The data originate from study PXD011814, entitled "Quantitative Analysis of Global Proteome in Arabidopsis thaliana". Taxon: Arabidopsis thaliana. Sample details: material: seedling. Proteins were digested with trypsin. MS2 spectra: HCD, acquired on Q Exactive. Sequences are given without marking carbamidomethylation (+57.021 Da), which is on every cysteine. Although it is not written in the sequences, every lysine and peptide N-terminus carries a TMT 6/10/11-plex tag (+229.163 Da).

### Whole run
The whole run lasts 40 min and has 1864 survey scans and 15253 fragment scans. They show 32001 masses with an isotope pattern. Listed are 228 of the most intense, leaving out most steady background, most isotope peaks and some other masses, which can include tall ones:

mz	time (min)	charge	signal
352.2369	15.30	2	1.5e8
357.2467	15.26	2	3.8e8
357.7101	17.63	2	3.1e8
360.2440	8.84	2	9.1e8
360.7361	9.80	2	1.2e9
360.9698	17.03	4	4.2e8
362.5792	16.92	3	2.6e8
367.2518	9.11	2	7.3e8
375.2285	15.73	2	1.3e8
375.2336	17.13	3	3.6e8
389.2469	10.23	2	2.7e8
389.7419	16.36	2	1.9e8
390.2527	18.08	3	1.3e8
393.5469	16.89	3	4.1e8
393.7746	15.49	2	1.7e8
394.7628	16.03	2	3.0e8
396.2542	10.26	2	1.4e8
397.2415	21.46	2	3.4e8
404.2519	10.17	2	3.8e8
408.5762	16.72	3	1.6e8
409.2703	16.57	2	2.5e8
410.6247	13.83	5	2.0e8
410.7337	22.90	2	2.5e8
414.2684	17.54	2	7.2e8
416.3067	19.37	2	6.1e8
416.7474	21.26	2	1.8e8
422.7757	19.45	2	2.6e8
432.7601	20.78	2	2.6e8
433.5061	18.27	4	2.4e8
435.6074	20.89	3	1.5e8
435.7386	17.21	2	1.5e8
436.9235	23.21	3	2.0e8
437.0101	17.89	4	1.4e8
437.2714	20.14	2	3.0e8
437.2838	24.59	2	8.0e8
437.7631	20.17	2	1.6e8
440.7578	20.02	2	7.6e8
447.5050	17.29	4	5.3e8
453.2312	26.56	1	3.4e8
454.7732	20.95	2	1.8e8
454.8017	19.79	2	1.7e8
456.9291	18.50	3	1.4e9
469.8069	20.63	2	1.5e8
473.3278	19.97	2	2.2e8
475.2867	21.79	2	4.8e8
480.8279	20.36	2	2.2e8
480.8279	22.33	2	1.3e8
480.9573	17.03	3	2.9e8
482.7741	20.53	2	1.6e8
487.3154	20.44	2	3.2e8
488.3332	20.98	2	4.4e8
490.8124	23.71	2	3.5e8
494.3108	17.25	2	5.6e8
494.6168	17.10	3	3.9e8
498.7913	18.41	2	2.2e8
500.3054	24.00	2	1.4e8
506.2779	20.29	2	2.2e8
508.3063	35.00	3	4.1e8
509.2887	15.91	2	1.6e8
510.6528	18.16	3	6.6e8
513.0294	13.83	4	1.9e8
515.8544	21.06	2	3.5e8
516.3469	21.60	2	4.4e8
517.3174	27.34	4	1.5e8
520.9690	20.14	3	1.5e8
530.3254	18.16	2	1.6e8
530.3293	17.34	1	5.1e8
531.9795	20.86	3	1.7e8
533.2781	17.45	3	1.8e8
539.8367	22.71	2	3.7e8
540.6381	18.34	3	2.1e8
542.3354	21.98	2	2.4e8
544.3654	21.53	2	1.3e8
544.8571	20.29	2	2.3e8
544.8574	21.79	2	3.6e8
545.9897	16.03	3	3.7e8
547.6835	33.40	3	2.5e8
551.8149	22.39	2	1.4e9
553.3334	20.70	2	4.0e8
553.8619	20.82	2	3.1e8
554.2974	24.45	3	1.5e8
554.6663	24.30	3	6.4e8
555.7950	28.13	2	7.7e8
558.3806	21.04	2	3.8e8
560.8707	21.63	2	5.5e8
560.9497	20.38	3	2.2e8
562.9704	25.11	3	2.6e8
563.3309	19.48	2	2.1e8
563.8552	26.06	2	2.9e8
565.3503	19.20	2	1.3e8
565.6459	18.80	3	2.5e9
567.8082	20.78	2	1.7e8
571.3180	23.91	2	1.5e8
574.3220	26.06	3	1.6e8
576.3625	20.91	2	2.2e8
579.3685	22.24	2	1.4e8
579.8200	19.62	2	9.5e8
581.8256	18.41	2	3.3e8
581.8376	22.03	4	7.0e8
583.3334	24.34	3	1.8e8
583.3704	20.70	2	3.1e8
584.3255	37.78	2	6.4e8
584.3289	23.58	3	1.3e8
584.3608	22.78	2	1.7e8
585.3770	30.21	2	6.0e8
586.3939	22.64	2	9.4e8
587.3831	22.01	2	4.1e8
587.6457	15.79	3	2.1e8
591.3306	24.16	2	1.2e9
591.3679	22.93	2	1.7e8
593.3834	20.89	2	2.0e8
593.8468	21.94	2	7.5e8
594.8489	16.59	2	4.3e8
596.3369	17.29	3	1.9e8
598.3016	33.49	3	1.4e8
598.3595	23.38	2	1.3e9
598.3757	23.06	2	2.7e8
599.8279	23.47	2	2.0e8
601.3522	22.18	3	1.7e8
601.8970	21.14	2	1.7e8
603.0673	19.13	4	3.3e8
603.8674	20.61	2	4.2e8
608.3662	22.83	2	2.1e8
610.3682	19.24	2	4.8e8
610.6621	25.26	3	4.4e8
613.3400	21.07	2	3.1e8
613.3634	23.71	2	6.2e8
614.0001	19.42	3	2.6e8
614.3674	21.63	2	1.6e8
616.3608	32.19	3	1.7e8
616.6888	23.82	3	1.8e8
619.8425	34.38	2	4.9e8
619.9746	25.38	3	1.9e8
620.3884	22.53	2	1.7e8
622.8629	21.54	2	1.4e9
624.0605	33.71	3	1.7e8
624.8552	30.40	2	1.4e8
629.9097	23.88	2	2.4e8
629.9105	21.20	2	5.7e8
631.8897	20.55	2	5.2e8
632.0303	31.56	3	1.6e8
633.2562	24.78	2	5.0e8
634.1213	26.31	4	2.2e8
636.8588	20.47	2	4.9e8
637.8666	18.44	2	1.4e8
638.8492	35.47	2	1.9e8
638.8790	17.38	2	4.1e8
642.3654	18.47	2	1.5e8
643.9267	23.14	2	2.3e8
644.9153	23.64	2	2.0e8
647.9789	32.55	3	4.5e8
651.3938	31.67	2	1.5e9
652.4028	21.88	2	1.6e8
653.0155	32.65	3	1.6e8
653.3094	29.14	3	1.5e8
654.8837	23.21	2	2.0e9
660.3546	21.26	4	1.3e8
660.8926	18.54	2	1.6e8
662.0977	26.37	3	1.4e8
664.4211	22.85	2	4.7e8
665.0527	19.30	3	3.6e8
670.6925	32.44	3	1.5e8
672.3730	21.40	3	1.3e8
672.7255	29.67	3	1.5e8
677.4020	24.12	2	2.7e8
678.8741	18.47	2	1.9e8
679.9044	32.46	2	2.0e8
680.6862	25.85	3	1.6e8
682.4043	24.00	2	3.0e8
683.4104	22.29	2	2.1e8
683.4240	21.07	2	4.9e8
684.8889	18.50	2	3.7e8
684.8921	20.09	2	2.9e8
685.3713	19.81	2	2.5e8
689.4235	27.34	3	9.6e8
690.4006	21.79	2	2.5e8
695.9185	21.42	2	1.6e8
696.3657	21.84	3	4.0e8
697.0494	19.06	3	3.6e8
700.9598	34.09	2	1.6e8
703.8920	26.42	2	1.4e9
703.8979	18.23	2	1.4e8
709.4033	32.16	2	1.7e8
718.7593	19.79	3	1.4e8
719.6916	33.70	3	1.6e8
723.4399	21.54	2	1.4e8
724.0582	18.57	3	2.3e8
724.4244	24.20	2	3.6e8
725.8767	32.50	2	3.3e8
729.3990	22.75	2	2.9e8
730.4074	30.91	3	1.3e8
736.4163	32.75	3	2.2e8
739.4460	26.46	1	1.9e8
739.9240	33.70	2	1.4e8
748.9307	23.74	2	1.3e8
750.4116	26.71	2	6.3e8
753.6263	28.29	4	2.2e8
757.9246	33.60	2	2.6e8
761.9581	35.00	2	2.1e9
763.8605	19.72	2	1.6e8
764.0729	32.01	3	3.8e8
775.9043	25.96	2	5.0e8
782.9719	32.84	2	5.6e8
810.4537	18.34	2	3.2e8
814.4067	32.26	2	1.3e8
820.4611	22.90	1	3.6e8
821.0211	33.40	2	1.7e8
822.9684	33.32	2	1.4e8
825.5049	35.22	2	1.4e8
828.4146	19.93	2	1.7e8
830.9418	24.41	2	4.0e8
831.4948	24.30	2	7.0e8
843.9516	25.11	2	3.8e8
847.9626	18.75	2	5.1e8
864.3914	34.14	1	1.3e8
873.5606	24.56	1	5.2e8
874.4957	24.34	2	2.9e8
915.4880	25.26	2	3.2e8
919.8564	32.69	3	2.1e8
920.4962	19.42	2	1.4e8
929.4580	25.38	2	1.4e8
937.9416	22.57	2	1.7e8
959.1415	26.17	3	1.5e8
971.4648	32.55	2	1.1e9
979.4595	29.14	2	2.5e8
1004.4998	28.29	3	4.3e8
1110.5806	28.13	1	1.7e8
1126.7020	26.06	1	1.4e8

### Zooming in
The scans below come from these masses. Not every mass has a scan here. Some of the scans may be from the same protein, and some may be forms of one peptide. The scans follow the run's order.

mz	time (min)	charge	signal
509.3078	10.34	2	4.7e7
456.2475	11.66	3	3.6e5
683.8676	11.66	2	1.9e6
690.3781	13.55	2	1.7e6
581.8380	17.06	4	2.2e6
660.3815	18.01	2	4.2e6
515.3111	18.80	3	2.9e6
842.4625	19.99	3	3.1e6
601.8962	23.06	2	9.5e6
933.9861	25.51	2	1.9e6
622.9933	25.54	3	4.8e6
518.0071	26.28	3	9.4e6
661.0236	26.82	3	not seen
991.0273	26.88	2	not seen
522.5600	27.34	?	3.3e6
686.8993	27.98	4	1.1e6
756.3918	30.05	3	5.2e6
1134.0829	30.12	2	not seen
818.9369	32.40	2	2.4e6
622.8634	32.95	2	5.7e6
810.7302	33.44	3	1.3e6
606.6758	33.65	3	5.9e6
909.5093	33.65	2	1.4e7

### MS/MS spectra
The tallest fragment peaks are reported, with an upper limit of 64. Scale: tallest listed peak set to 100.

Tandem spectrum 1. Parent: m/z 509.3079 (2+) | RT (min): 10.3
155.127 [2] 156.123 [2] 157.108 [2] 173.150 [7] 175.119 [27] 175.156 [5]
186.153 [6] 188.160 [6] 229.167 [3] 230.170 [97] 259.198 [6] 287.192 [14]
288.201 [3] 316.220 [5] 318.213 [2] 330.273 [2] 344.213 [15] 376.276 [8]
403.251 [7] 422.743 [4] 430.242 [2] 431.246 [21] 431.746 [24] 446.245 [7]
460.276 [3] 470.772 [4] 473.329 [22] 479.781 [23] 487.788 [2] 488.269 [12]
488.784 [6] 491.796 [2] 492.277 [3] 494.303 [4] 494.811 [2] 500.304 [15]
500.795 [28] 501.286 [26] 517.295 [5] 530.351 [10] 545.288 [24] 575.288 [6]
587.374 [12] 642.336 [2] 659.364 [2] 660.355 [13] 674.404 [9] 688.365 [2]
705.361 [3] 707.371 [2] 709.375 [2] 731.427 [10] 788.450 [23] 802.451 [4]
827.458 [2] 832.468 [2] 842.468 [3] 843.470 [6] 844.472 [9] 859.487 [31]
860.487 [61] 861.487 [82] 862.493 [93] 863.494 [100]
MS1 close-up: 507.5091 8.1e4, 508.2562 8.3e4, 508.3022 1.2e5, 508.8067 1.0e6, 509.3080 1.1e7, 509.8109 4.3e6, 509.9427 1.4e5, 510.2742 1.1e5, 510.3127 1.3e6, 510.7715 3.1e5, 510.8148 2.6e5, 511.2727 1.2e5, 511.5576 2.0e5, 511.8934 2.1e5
First choice: GGSGGPK
Match confidence: near certain, 99%
Other possibilities: none in contention
Protein: Thylakoid soluble phosphoprotein (F13I12.120, Q9SD66)
Identified fragments: 230.170 is tag ion; 259.198 is a_1; 287.192 is b_1; 316.220 is a_2; 344.213 is b_2; 376.276 is y_1; 403.251 is a_3; 431.246 is b_3; 460.276 is a_4; 473.329 is y_2; 488.269 is b_4; 500.304 is precursor-H2O^2+; 500.795 is precursor-NH3^2+; 517.295 is a_5; 530.351 is y_3; 545.288 is b_5; 587.374 is y_4; 642.336 is b_6; 674.404 is y_5; 731.427 is y_6

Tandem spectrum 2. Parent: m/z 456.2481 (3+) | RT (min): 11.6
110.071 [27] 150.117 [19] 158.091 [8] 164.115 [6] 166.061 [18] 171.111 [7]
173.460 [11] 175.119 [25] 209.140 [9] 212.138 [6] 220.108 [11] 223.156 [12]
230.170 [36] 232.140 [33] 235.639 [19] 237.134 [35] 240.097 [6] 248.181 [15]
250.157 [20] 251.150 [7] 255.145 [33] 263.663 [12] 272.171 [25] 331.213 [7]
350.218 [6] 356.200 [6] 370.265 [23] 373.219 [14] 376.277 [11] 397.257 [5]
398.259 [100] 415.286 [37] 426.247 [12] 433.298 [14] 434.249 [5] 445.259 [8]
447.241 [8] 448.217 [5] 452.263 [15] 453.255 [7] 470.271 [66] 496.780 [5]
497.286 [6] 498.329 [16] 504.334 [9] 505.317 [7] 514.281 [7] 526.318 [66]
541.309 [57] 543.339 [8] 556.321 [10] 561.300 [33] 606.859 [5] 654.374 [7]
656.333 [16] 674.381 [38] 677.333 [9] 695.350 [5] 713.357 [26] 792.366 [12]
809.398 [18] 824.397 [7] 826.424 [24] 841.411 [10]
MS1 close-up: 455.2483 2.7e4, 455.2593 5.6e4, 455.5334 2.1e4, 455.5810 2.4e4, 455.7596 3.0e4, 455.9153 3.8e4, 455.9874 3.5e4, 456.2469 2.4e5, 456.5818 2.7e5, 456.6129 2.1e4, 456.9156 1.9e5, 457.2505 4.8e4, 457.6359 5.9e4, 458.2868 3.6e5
First choice: PAQQGDAPTPR
Match confidence: near certain, 99%
Other possibilities: none in contention
Protein: Acyl-CoA-binding domain-containing protein 4 (ACBP4, Q9MA55)
Identified fragments: 158.091 is y_1-NH3; 175.119 is y_1; 230.170 is tag ion; 235.639 is y_4^2+; 255.145 is y_2-NH3; 272.171 is y_2; 370.265 is a_2; 373.219 is y_3; 398.259 is b_2; 452.263 is y_4-H2O; 470.271 is y_4; 498.329 is a_3; 526.318 is b_3; 541.309 is y_5; 654.374 is b_4; 656.333 is y_6; 695.350 is y_7-H2O; 713.357 is y_7; 809.398 is b_6-NH3; 824.397 is y_8-NH3; 826.424 is b_6; 841.411 is y_8

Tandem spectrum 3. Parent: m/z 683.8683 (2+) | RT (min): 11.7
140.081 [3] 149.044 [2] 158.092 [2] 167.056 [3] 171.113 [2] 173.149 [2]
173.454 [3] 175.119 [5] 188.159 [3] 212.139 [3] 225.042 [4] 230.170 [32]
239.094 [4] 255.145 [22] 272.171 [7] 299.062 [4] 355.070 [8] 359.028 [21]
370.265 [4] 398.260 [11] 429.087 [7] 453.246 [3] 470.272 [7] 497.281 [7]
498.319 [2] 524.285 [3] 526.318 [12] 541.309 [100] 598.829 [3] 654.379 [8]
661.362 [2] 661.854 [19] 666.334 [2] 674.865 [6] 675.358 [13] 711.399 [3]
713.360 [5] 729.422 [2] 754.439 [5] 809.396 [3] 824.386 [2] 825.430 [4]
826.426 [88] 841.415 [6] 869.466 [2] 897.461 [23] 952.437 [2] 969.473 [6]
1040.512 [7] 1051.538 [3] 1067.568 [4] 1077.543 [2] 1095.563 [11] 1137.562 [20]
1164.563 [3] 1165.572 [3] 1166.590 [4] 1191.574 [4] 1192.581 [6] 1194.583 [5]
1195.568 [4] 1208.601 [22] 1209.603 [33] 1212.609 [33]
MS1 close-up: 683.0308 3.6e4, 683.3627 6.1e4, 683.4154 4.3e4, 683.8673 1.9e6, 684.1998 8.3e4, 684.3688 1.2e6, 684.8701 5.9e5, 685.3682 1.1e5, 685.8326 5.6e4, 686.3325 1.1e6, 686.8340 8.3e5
Same neutral mass as scan 2, in a different charge state and at about the same time. The peaks in common include that scan's b_4, b_6, y_1, y_2, y_4, y_5, y_7 and y_8.
First choice: PAQQGDAPTPR
Match confidence: near certain, 99%
Other possibilities: none in contention
Protein: Acyl-CoA-binding domain-containing protein 4 (ACBP4, Q9MA55)
Identified fragments: 158.092 is y_1-NH3; 175.119 is y_1; 230.170 is tag ion; 255.145 is y_2-NH3; 272.171 is y_2; 370.265 is a_2; 398.260 is b_2; 453.246 is y_4-NH3; 470.272 is y_4; 498.319 is a_3; 524.285 is y_5-NH3; 526.318 is b_3; 541.309 is y_5; 654.379 is b_4; 674.865 is precursor-H2O^2+; 675.358 is precursor-NH3^2+; 711.399 is b_5; 713.360 is y_7; 809.396 is b_6-NH3; 824.386 is y_8-NH3; 826.426 is b_6; 841.415 is y_8; 869.466 is a_7; 897.461 is b_7; 969.473 is y_9; 1040.512 is y_10; 1067.568 is a_9; 1077.543 is b_9-H2O; 1095.563 is b_9

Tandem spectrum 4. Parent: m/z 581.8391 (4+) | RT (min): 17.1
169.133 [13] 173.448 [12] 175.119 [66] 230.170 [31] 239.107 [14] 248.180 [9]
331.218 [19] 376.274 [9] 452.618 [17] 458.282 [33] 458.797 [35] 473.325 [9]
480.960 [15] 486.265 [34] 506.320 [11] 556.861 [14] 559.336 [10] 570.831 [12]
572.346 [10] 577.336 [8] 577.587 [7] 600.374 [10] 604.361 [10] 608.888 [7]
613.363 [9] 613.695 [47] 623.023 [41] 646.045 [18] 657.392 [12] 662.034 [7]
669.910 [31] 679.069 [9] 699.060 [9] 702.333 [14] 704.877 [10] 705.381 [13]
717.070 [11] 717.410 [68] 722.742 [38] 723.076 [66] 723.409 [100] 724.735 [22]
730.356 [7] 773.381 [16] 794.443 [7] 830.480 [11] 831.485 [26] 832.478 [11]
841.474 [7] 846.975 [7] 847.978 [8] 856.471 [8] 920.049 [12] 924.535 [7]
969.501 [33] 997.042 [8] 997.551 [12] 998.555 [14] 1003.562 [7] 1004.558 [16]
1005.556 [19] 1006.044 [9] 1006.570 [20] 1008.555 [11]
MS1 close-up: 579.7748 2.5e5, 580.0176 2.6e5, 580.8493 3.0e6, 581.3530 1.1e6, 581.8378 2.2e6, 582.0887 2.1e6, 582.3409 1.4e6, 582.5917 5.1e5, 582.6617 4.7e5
First choice: LDTKPVSRPVASEPVDR
Match confidence: near certain, 99%
Other possibilities: none in contention
Protein: Light-regulated protein 1, chloroplastic (LIR1, Q96500)
Identified fragments: 175.119 is y_1; 230.170 is tag ion; 452.618 is b_8^3+; 458.282 is b_2; 458.797 is b_4^2+; 486.265 is y_4; 556.861 is b_6^2+; 559.336 is b_3; 577.336 is precursor-H2O^4+; 577.587 is precursor-NH3^4+; 600.374 is b_7^2+; 613.695 is b_13^3+; 623.023 is y_15^3+; 646.045 is b_14^3+; 669.910 is b_8-NH3^2+; 679.069 is b_15^3+; 702.333 is y_6; 704.877 is y_13^2+; 705.381 is y_13^2+ 13C; 717.410 is b_16^3+; 773.381 is y_7; 920.049 is b_13^2+; 969.501 is y_9

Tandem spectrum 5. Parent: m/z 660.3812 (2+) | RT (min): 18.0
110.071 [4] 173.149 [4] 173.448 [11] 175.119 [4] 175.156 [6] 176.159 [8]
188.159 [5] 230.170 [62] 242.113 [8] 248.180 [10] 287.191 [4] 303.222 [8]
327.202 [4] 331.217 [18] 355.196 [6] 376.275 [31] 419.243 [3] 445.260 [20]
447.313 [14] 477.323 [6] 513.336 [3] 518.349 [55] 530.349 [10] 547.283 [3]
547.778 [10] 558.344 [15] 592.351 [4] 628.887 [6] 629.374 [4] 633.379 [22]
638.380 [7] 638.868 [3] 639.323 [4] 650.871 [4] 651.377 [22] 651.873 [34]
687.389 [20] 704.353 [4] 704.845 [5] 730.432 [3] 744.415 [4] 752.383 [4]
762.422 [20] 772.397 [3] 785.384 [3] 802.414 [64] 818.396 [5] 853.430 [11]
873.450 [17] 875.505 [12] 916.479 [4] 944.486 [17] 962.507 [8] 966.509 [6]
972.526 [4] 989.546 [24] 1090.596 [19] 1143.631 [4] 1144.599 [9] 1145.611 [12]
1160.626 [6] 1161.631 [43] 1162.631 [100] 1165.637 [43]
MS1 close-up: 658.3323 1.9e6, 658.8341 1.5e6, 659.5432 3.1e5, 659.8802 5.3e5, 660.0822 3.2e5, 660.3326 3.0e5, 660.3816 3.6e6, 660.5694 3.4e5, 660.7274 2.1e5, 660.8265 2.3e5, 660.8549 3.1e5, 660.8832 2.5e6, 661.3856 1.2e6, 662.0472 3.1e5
First choice: TNLEDAAK
Match confidence: near certain, 99%
Other possibilities: none in contention
Protein: CBS domain-containing protein CBSX1, chloroplastic (CBSX1, O23193)
Identified fragments: 230.170 is tag ion; 303.222 is a_1; 331.217 is b_1; 376.275 is y_1; 445.260 is b_2; 447.313 is y_2; 518.349 is y_3; 530.349 is a_3; 558.344 is b_3; 633.379 is y_4; 651.377 is precursor-H2O^2+; 651.873 is precursor-NH3^2+; 687.389 is b_4; 744.415 is y_5-H2O; 762.422 is y_5; 785.384 is b_5-NH3; 802.414 is b_5; 873.450 is b_6; 875.505 is y_6; 944.486 is b_7; 972.526 is y_7-NH3; 989.546 is y_7

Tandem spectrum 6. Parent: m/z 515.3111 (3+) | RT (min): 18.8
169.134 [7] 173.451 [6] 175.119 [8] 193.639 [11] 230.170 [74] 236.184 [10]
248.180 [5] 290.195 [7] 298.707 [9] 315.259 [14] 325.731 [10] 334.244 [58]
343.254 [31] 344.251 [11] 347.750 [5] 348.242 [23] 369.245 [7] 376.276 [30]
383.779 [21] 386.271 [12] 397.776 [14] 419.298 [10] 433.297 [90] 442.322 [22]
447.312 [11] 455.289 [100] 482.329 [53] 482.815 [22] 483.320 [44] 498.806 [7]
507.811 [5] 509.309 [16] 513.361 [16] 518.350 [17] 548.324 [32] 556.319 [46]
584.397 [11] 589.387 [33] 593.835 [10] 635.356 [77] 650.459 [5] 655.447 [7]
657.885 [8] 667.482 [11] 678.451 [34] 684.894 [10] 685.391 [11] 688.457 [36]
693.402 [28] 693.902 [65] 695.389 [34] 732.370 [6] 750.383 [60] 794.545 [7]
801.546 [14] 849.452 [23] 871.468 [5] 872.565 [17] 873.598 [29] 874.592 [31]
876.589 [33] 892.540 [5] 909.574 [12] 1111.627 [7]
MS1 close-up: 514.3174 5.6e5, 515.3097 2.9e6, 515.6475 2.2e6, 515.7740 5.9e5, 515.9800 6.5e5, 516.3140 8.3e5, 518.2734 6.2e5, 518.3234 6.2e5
First choice: RLPVVDSDGK
Match confidence: near certain, 99%
Other possibilities: none in contention
Protein: CBS domain-containing protein CBSX1, chloroplastic (CBSX1, O23193)
Identified fragments: 193.639 is b_1^2+; 230.170 is tag ion; 290.195 is b_3-NH3^2+; 298.707 is b_3^2+; 348.242 is b_4^2+; 376.276 is y_1; 386.271 is b_1; 397.776 is b_5^2+; 433.297 is y_2; 455.289 is b_6^2+; 482.329 is b_2-NH3; 498.806 is b_7^2+; 509.309 is precursor-H2O^3+; 548.324 is y_3; 556.319 is b_8^2+; 635.356 is y_4; 678.451 is b_4-NH3; 732.370 is y_5-H2O; 750.383 is y_5; 794.545 is b_5; 849.452 is y_6; 892.540 is b_6-NH3; 909.574 is b_6; 1111.627 is b_8

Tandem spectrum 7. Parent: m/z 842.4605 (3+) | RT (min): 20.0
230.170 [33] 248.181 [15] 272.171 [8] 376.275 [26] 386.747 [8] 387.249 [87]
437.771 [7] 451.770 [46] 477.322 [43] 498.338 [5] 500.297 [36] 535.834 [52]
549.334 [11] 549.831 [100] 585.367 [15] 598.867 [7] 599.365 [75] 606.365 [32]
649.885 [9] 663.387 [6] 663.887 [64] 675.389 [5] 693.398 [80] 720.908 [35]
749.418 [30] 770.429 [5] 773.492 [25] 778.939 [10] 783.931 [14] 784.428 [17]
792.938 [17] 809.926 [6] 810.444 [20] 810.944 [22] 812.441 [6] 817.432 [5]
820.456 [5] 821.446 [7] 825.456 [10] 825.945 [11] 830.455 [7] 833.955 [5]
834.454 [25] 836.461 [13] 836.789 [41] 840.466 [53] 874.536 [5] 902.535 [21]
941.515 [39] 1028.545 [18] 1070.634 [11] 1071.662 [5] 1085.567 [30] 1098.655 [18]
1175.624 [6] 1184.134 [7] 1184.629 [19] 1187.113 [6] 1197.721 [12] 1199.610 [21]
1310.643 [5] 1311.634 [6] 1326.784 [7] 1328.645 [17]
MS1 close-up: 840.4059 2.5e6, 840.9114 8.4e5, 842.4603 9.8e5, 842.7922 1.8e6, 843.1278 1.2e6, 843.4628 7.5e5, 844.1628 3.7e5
First choice: AKDEPVVENGSTFSETK
Match confidence: near certain, 99%
Other possibilities: none in contention
Protein: Acyl-CoA-binding domain-containing protein 4 (ACBP4, Q9MA55)
Identified fragments: 230.170 is tag ion; 376.275 is y_1; 387.249 is b_3^2+; 451.770 is b_4^2+; 477.322 is y_2; 500.297 is b_5^2+; 549.831 is b_6^2+; 599.365 is b_7^2+; 606.365 is y_3; 663.887 is b_8^2+; 675.389 is y_4-H2O; 693.398 is y_4; 720.908 is b_9^2+; 749.418 is b_10^2+; 773.492 is b_3; 783.931 is b_11-H2O^2+; 784.428 is b_11-NH3^2+; 792.938 is b_11^2+; 834.454 is b_12-H2O^2+; 836.461 is precursor-H2O^3+; 836.789 is precursor-NH3^3+; 840.466 is y_5; 874.536 is a_4; 902.535 is b_4; 941.515 is y_6; 1028.545 is y_7; 1085.567 is y_8; 1098.655 is b_6; 1197.721 is b_7; 1199.610 is y_9; 1310.643 is y_10-H2O; 1311.634 is y_10-NH3; 1328.645 is y_10

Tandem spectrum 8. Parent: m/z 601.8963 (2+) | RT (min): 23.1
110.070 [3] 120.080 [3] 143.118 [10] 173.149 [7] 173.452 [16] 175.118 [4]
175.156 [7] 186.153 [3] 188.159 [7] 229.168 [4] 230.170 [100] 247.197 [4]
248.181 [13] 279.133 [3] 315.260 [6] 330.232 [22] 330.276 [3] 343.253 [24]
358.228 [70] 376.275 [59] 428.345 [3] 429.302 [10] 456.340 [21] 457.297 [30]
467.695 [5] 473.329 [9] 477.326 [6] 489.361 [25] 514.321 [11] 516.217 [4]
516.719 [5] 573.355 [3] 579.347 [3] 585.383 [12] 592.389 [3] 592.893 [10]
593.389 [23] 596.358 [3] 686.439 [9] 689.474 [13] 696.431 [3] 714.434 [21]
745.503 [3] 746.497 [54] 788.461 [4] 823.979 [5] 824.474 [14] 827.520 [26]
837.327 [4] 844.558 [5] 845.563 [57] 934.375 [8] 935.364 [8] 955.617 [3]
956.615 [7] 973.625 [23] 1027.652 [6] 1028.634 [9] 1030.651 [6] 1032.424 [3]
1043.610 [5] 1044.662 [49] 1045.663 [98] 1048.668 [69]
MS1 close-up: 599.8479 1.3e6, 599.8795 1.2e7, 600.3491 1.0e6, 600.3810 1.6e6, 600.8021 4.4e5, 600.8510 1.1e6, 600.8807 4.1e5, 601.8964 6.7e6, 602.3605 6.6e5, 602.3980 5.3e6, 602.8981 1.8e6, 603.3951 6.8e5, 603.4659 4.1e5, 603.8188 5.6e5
First choice: QVGSLLK
Match confidence: very likely, 90%
Other possibilities: none in contention
Protein: Serine/threonine protein phosphatase 2A regulatory subunit B''beta (B''BETA, Q5QIT3) (or a close relative)
Identified fragments: 230.170 is tag ion; 330.232 is a_1; 358.228 is b_1; 376.275 is y_1; 429.302 is a_2; 457.297 is b_2; 489.361 is y_2; 514.321 is b_3; 592.893 is precursor-H2O^2+; 593.389 is precursor-NH3^2+; 686.439 is a_5; 689.474 is y_4; 714.434 is b_5; 746.497 is y_5; 827.520 is b_6; 845.563 is y_6

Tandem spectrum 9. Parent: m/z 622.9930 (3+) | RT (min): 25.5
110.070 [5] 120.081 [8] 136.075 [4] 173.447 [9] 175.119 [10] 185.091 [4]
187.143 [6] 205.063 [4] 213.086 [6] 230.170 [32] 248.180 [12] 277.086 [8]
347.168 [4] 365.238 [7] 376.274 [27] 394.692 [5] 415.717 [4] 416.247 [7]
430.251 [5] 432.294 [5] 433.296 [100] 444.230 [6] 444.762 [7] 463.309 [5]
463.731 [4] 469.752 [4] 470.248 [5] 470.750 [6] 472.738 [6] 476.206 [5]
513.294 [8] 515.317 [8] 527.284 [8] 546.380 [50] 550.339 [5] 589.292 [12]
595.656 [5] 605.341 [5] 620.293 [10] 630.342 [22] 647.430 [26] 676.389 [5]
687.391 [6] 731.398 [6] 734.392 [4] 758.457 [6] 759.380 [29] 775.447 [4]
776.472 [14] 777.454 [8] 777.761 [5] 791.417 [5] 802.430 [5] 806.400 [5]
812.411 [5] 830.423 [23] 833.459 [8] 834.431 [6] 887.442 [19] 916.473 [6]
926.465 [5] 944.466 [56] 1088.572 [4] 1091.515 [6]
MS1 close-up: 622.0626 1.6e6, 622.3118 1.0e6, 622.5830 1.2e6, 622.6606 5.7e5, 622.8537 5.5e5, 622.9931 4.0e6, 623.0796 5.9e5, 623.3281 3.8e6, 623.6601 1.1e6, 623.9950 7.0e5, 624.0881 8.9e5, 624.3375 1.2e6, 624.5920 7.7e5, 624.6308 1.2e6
First choice: WVDEAGGM(+15.99)ETLGK
Match confidence: near certain, 99%
Other possibilities: none in contention
Protein: Ribulose bisphosphate carboxylase/oxygenase activase, chloroplastic (At1g73110, A0A5S9WTY3)
Identified fragments: 205.063 is int. GM(+15.99); 230.170 is tag ion; 277.086 is int. M(+15.99)E; 376.274 is y_1; 416.247 is b_1; 433.296 is y_2; 515.317 is b_2; 546.380 is y_3; 630.342 is b_3; 647.430 is y_4; 758.457 is y_5-H2O; 759.380 is b_4; 776.472 is y_5; 802.430 is a_5; 812.411 is b_5-H2O; 830.423 is b_5; 887.442 is b_6; 916.473 is a_7; 926.465 is b_7-H2O; 944.466 is b_7

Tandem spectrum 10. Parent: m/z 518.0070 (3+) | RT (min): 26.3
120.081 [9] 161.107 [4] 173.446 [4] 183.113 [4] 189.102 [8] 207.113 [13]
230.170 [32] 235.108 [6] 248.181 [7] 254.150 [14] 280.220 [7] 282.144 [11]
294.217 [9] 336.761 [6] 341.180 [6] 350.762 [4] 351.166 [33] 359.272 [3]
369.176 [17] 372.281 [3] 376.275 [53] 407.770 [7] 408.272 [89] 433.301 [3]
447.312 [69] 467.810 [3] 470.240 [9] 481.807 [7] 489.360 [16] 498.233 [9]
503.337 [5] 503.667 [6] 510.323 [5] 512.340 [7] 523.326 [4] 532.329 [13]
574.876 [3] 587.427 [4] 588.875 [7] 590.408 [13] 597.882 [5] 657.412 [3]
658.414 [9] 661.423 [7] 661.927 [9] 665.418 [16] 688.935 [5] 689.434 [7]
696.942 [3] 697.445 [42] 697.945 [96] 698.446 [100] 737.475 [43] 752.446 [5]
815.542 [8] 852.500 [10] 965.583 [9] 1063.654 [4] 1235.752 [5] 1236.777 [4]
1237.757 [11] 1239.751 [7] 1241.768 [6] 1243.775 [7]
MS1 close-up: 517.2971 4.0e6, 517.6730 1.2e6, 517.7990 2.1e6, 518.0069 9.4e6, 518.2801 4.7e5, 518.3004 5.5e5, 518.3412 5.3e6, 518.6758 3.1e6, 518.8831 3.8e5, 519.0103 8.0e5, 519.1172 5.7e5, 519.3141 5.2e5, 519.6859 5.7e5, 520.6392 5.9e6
First choice: KLDFTLK
Match confidence: near certain, 99%
Other possibilities: none in contention
Protein: Synaptotagmin-5 (SYT5, Q8L706)
Identified fragments: 120.081 is F immonium; 230.170 is tag ion; 294.217 is b_1^2+; 350.762 is b_2^2+; 376.275 is y_1; 408.272 is b_3^2+; 481.807 is b_4^2+; 489.360 is y_2; 523.326 is b_5-H2O^2+; 532.329 is b_5^2+; 587.427 is b_1; 588.875 is b_6^2+; 590.408 is y_3; 737.475 is y_4; 815.542 is b_3; 852.500 is y_5; 965.583 is y_6; 1063.654 is b_5

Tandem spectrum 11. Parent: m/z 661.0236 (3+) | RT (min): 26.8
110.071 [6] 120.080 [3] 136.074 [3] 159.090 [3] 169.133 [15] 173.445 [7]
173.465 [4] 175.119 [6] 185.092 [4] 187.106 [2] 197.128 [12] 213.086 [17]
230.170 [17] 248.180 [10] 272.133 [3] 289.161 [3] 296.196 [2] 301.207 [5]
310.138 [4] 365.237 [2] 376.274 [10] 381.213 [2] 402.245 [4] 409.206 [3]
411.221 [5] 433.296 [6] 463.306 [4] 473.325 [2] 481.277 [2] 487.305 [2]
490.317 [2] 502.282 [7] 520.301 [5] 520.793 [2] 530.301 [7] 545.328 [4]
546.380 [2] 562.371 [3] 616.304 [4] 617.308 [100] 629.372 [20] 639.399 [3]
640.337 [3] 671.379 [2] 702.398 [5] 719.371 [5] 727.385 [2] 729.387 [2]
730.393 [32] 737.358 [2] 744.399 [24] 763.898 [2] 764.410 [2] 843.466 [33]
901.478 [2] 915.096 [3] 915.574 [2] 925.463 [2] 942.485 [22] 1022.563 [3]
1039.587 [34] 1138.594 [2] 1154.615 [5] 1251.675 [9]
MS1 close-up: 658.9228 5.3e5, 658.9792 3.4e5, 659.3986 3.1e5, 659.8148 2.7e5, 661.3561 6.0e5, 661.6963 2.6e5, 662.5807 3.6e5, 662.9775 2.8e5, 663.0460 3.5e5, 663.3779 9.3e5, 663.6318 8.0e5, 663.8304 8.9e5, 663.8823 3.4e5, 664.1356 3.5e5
First choice: ASNDIPDPVVDVQINR
Match confidence: near certain, 99%
Other possibilities: none in contention
Protein: Acyl-CoA-binding domain-containing protein 4 (ACBP4, Q9MA55)
Identified fragments: 169.133 is int. PV-CO; 175.119 is y_1; 185.092 is int. PD-CO; 197.128 is int. PV; 213.086 is int. PD; 230.170 is tag ion; 272.133 is y_2-NH3; 289.161 is y_2; 296.196 is int. PVV; 301.207 is b_1; 310.138 is int. PDP; 402.245 is y_3; 409.206 is int. PDPV; 411.221 is int. DPVV; 502.282 is b_3; 520.301 is y_9^2+; 530.301 is y_4; 617.308 is b_4; 629.372 is y_5; 702.398 is a_5; 730.393 is b_5; 744.399 is y_6; 843.466 is y_7; 1022.563 is y_9-NH3; 1039.587 is y_9; 1138.594 is b_9; 1154.615 is y_10; 1251.675 is y_11

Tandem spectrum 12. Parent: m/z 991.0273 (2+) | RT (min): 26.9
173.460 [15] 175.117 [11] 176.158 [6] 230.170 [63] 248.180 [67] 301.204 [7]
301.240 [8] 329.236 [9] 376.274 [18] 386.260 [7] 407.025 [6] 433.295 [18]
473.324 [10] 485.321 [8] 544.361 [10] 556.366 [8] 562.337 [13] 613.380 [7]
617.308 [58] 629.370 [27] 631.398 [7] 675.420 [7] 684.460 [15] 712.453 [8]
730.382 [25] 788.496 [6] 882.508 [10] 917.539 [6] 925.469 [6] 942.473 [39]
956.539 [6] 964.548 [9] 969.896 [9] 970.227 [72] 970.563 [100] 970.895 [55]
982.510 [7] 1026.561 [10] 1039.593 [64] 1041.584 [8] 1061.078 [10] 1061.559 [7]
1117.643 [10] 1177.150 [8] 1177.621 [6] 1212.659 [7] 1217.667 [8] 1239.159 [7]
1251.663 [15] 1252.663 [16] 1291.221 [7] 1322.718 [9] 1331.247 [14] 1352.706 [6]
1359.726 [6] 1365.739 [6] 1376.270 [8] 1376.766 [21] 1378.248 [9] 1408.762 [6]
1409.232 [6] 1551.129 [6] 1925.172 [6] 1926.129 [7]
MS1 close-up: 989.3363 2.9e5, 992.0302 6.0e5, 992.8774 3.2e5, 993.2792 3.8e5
Same neutral mass as scan 11, at another charge and at about the same time. The peaks in common include scan 11's b_1, b_4, b_5, y_1, y_5, y_9 and y_11.
First choice: ASNDIPDPVVDVQINR
Match confidence: very likely, 90%
Other possibilities: none in contention
Protein: Acyl-CoA-binding domain-containing protein 4 (ACBP4, Q9MA55)
Identified fragments: 175.117 is y_1; 230.170 is tag ion; 301.204 is b_1; 617.308 is b_4; 629.370 is y_5; 730.382 is b_5; 942.473 is b_7; 982.510 is precursor-NH3^2+; 1039.593 is y_9; 1251.663 is y_11; 1252.663 is y_11 13C; 1352.706 is b_11

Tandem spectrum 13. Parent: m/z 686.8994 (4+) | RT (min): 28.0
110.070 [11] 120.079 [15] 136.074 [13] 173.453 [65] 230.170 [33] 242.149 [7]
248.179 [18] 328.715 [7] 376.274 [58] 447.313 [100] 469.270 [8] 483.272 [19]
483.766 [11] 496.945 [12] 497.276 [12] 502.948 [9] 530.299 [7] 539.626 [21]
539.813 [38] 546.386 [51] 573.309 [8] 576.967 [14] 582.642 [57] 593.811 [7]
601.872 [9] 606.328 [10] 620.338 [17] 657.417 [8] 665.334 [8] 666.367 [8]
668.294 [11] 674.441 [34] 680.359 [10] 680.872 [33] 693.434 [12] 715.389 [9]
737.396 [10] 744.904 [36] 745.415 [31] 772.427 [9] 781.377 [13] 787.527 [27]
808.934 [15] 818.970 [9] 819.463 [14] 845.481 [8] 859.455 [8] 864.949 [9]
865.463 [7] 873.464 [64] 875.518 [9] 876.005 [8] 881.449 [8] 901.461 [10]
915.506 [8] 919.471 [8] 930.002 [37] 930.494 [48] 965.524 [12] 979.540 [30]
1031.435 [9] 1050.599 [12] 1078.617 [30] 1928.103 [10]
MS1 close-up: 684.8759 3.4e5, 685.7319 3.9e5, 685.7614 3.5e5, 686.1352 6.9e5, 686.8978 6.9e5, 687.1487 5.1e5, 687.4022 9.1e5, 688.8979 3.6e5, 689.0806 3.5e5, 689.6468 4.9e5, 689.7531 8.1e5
First choice: DRVDLHLPGQQQELVIQVAK
Match confidence: near certain, 99%
Other possibilities: none in contention
Protein: Beta-D-xylosidase 4 (BXL4, Q9FLG1)
Identified fragments: 110.070 is H immonium; 230.170 is tag ion; 242.149 is b_2-H2O^2+; 376.274 is y_1; 447.313 is y_2; 483.272 is b_6^2+; 496.945 is b_11^3+; 497.276 is b_11^3+ 13C; 539.626 is b_12^3+; 539.813 is b_7^2+; 546.386 is y_3; 582.642 is b_13^3+; 620.338 is b_14^3+; 657.417 is y_4-NH3; 674.441 is y_4; 680.872 is b_10^2+; 715.389 is b_4; 744.904 is b_11^2+; 787.527 is y_5; 808.934 is b_12^2+; 864.949 is b_13-NH3^2+; 873.464 is b_13^2+; 930.002 is b_14^2+; 965.524 is b_6; 979.540 is b_15^2+; 1078.617 is b_7

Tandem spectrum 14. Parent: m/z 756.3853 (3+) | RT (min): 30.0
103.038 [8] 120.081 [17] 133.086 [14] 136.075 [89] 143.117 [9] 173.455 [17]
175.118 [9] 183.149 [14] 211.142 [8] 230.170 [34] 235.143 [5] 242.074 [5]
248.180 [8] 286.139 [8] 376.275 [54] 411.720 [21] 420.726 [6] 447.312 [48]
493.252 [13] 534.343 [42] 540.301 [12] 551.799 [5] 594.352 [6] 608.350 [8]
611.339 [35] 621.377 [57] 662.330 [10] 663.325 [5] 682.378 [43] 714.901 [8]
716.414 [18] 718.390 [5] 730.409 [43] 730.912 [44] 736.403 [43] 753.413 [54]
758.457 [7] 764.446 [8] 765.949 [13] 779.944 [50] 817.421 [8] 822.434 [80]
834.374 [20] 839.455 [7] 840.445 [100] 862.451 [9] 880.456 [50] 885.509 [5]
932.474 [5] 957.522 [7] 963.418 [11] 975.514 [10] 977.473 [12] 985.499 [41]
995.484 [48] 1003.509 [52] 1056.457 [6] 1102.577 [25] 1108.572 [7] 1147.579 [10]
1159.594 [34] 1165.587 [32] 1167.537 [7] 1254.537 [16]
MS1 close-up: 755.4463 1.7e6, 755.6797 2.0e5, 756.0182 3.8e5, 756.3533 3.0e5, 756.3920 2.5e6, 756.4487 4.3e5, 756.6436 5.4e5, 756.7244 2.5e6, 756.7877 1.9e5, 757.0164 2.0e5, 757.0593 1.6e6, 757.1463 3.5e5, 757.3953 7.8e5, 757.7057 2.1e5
First choice: FYAAASYVGLDGSDSSAK
Match confidence: very likely, 90%
Other possibilities: none in contention
Protein: Acyl-CoA-binding domain-containing protein 4 (ACBP4, Q9MA55)
Identified fragments: 120.081 is F immonium; 136.075 is Y immonium; 230.170 is tag ion; 286.139 is int. GLD; 376.275 is y_1; 447.312 is y_2; 534.343 is y_3; 540.301 is b_2; 611.339 is b_3; 621.377 is y_4; 682.378 is b_4; 718.390 is y_5-H2O; 736.403 is y_5; 753.413 is b_5; 822.434 is b_6-H2O; 840.445 is b_6; 862.451 is y_7-H2O; 880.456 is y_7; 975.514 is a_7; 977.473 is y_8-H2O; 985.499 is b_7-H2O; 995.484 is y_8; 1003.509 is b_7; 1102.577 is b_8; 1108.572 is y_9; 1147.579 is y_10-H2O; 1159.594 is b_9; 1165.587 is y_10

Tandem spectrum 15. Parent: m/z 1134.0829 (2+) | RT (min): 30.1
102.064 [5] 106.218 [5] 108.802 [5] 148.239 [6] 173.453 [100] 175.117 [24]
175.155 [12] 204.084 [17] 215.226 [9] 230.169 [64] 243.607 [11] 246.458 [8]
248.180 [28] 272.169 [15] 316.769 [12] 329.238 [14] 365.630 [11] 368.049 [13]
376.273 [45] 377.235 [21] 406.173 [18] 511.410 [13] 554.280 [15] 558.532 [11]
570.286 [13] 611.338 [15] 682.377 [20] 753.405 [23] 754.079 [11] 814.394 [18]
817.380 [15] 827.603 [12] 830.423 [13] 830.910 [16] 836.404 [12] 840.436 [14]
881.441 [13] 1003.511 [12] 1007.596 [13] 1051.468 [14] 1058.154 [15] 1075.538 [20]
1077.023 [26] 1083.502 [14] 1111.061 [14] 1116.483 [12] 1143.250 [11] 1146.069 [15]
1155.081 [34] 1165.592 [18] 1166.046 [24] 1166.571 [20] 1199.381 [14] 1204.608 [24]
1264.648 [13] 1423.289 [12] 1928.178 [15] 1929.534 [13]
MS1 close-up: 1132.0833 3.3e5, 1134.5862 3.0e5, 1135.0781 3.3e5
The same neutral mass as scan 14, at another charge and at about the same time. The peaks in common include scan 14's b_3, b_4, b_5, b_6, b_7, y_1 and y_10.
First choice: FYAAASYVGLDGSDSSAK
Match confidence: very likely, 90%
Other possibilities: none in contention
Protein: Acyl-CoA-binding domain-containing protein 4 (ACBP4, Q9MA55)
Identified fragments: 230.169 is tag ion; 376.273 is y_1; 377.235 is b_1; 611.338 is b_3; 682.377 is b_4; 753.405 is b_5; 840.436 is b_6; 1003.511 is b_7; 1165.592 is y_10; 1264.648 is y_11

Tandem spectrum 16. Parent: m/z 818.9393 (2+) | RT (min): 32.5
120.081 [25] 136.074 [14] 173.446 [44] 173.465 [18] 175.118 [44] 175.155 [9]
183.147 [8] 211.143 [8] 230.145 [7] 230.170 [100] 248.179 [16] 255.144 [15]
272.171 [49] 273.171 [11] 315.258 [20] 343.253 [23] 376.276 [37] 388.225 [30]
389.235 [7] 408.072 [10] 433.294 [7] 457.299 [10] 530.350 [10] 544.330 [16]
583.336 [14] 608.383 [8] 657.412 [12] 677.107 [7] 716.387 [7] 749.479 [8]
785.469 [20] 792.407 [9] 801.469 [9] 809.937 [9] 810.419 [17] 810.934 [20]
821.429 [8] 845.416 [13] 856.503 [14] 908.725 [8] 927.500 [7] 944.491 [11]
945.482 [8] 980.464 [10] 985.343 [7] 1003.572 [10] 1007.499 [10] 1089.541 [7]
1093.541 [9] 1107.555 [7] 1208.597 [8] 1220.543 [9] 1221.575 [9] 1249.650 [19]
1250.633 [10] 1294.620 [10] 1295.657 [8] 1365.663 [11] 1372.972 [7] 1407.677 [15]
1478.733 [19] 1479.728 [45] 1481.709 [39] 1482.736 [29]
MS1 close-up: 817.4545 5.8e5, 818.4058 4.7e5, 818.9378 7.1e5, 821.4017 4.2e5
First choice: LNSIQAFMDVNR
Match confidence: near certain, 99%
Other possibilities: none in contention
Protein: Translation initiation factor eIF2B subunit gamma (At5g19485, Q1G3F7)
Identified fragments: 120.081 is F immonium; 175.118 is y_1; 230.170 is tag ion; 315.258 is a_1; 343.253 is b_1; 388.225 is y_3; 457.299 is b_2; 544.330 is b_3; 657.412 is b_4; 785.469 is b_5; 809.937 is precursor-H2O^2+; 810.419 is precursor-NH3^2+; 856.503 is b_6; 980.464 is y_8; 1003.572 is b_7; 1093.541 is y_9; 1249.650 is b_9; 1294.620 is y_11

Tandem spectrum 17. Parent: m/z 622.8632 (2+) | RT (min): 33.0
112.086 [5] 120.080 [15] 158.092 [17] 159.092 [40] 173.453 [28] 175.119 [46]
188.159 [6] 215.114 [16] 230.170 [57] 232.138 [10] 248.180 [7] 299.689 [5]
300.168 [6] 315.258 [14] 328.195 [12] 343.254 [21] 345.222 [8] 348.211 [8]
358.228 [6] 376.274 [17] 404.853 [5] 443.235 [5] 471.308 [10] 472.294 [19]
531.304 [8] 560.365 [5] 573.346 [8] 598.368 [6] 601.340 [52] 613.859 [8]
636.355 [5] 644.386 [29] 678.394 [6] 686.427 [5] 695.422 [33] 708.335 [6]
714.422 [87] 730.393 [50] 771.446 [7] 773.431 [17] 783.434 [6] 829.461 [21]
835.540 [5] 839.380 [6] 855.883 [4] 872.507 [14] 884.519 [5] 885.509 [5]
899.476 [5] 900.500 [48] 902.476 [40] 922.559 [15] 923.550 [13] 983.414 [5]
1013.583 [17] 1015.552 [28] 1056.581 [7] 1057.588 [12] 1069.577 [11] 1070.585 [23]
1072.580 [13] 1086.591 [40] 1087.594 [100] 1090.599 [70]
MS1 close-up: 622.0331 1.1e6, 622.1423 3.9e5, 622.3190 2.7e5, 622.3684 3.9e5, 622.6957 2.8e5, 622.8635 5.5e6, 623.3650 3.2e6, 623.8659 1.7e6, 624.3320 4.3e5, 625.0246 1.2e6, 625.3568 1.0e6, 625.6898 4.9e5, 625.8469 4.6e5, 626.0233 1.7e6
First choice: LEELWLGR
Match confidence: near certain, 99%
Other possibilities: none in contention
Protein: Protein phosphatase 1 regulatory inhibitor subunit PPP1R7 homolog (At5g19680, Q84WJ9)
Identified fragments: 112.086 is R-NH3 immonium; 158.092 is y_1-NH3; 159.092 is W immonium; 175.119 is y_1; 215.114 is y_2-NH3; 230.170 is tag ion; 232.138 is y_2; 300.168 is int. LW; 315.258 is a_1; 328.195 is y_3-NH3; 343.254 is b_1; 345.222 is y_3; 472.294 is b_2; 531.304 is y_4; 573.346 is a_3; 601.340 is b_3; 613.859 is precursor-H2O^2+; 644.386 is y_5; 686.427 is a_4; 714.422 is b_4; 773.431 is y_6; 872.507 is a_5; 900.500 is b_5; 902.476 is y_7; 1013.583 is b_6

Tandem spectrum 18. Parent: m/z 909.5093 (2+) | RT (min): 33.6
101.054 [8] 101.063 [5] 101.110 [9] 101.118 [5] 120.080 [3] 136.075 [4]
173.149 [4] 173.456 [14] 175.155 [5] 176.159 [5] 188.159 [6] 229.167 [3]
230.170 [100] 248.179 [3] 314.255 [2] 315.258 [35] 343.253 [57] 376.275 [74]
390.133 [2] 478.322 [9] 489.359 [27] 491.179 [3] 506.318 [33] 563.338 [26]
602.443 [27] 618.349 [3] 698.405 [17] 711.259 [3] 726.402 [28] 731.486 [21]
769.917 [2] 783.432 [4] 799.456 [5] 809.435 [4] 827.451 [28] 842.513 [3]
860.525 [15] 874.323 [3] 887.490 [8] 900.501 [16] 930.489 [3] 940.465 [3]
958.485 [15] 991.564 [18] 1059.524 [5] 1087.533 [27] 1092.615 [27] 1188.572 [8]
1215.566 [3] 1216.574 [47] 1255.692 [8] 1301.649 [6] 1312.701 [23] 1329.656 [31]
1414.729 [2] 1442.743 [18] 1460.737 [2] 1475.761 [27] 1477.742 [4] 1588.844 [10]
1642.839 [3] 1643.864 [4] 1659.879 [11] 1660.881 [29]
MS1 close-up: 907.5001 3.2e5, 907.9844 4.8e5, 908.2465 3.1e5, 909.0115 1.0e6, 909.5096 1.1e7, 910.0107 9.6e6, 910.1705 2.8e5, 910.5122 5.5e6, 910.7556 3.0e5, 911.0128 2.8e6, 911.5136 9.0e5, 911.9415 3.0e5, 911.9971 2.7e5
First choice: LYGYTMEELIK
Match confidence: near certain, 99%
Other possibilities: none in contention
Protein: Superoxide dismutase [Fe] 3, chloroplastic (FSD3, Q9FMX0)
Identified fragments: 136.075 is Y immonium; 230.170 is tag ion; 315.258 is a_1; 343.253 is b_1; 376.275 is y_1; 390.133 is int. MEE; 478.322 is a_2; 489.359 is y_2; 491.179 is int. TMEE; 506.318 is b_2; 563.338 is b_3; 602.443 is y_3; 698.405 is a_4; 726.402 is b_4; 731.486 is y_4; 799.456 is a_5; 809.435 is b_5-H2O; 827.451 is b_5; 842.513 is y_5-H2O; 860.525 is y_5; 900.501 is precursor-H2O^2+; 930.489 is a_6; 958.485 is b_6; 991.564 is y_6; 1087.533 is b_7; 1092.615 is y_7; 1188.572 is a_8; 1216.574 is b_8; 1312.701 is y_9; 1329.656 is b_9; 1442.743 is b_10; 1475.761 is y_10

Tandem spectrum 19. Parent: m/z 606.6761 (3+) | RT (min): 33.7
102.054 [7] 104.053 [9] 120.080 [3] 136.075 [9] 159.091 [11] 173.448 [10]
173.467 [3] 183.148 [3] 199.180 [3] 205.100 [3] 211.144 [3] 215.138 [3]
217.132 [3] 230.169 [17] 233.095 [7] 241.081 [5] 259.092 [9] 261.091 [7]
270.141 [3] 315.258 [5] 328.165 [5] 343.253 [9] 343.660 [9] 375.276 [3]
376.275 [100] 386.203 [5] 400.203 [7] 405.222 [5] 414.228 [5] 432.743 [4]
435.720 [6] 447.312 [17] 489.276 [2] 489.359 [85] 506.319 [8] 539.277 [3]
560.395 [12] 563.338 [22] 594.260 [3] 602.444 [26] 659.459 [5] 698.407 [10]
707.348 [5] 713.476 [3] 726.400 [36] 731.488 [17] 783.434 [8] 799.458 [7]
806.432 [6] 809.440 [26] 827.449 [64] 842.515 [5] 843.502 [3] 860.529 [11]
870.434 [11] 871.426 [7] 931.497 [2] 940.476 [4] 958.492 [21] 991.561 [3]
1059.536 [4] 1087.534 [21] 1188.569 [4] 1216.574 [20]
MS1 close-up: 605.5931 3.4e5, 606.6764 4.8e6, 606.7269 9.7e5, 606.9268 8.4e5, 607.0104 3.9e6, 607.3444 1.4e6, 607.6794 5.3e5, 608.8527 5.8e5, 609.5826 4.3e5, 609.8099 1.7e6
The same neutral mass as scan 18, in a different charge state and at about the same time. Shared peaks include that scan's b_7, b_8, y_1, y_2, y_3, y_4, y_5 and y_6.
First choice: LYGYTMEELIK
Match confidence: near certain, 99%
Other possibilities: none in contention
Protein: Superoxide dismutase [Fe] 3, chloroplastic (FSD3, Q9FMX0)
Identified fragments: 102.054 is E immonium; 104.053 is M immonium; 136.075 is Y immonium; 205.100 is int. TM-CO; 230.169 is tag ion; 233.095 is int. TM; 241.081 is int. EE-H2O; 259.092 is int. EE; 261.091 is int. ME; 315.258 is a_1; 343.253 is b_1; 376.275 is y_1; 489.359 is y_2; 506.319 is b_2; 563.338 is b_3; 602.444 is y_3; 698.407 is a_4; 713.476 is y_4-H2O; 726.400 is b_4; 731.488 is y_4; 799.458 is a_5; 809.440 is b_5-H2O; 827.449 is b_5; 842.515 is y_5-H2O; 843.502 is y_5-NH3; 860.529 is y_5; 940.476 is b_6-H2O; 958.492 is b_6; 991.561 is y_6; 1059.536 is a_7; 1087.534 is b_7; 1216.574 is b_8

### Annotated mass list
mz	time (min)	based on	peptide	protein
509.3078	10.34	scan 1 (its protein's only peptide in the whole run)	GGSGGPK	F13I12.120 (rests on one peptide)
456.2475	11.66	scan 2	PAQQGDAPTPR	ACBP4
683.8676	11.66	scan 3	PAQQGDAPTPR	ACBP4
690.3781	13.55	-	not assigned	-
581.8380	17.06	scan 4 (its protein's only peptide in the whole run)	LDTKPVSRPVASEPVDR	LIR1 (rests on one peptide)
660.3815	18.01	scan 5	TNLEDAAK	CBSX1
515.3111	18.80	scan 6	RLPVVDSDGK	CBSX1
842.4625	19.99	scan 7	AKDEPVVENGSTFSETK	ACBP4
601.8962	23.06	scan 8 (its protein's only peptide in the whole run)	QVGSLLK	B''BETA (or a close relative) (rests on one peptide)
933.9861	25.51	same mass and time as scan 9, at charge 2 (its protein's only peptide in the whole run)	WVDEAGGM(+15.99)ETLGK	Ribulose bisphosphate carboxylase/oxygenase activase, chloroplastic (A0A5S9WTY3) (rests on one peptide)
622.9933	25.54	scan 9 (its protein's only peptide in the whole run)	WVDEAGGM(+15.99)ETLGK	Ribulose bisphosphate carboxylase/oxygenase activase, chloroplastic (A0A5S9WTY3) (rests on one peptide)
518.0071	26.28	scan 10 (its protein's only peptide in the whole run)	KLDFTLK	SYT5 (rests on one peptide)
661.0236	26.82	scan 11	ASNDIPDPVVDVQINR	ACBP4
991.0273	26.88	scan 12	ASNDIPDPVVDVQINR	ACBP4
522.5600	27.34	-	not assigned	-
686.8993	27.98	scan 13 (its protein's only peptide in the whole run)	DRVDLHLPGQQQELVIQVAK	BXL4 (rests on one peptide)
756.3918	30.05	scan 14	FYAAASYVGLDGSDSSAK	ACBP4
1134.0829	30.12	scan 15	FYAAASYVGLDGSDSSAK	ACBP4
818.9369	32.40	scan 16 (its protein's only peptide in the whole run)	LNSIQAFMDVNR	Translation initiation factor eIF2B subunit gamma (Q1G3F7) (rests on one peptide)
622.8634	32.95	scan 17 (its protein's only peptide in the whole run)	LEELWLGR	At5g19680 (rests on one peptide)
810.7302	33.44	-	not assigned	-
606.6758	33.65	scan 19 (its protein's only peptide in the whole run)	LYGYTMEELIK	FSD3 (rests on one peptide)
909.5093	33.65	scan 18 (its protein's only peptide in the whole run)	LYGYTMEELIK	FSD3 (rests on one peptide)

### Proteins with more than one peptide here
- Scans 2, 3, 7, 11, 12, 14 and 15: 4 peptides of Acyl-CoA-binding domain-containing protein 4 (ACBP4, Q9MA55). These scans cover residues 16-33, 108-140 and 387-397 of its 668 residues.
- Scans 5 and 6: 2 peptides of CBS domain-containing protein CBSX1, chloroplastic (CBSX1, O23193). These scans cover residues 186-193 and 202-211 of its 236 residues.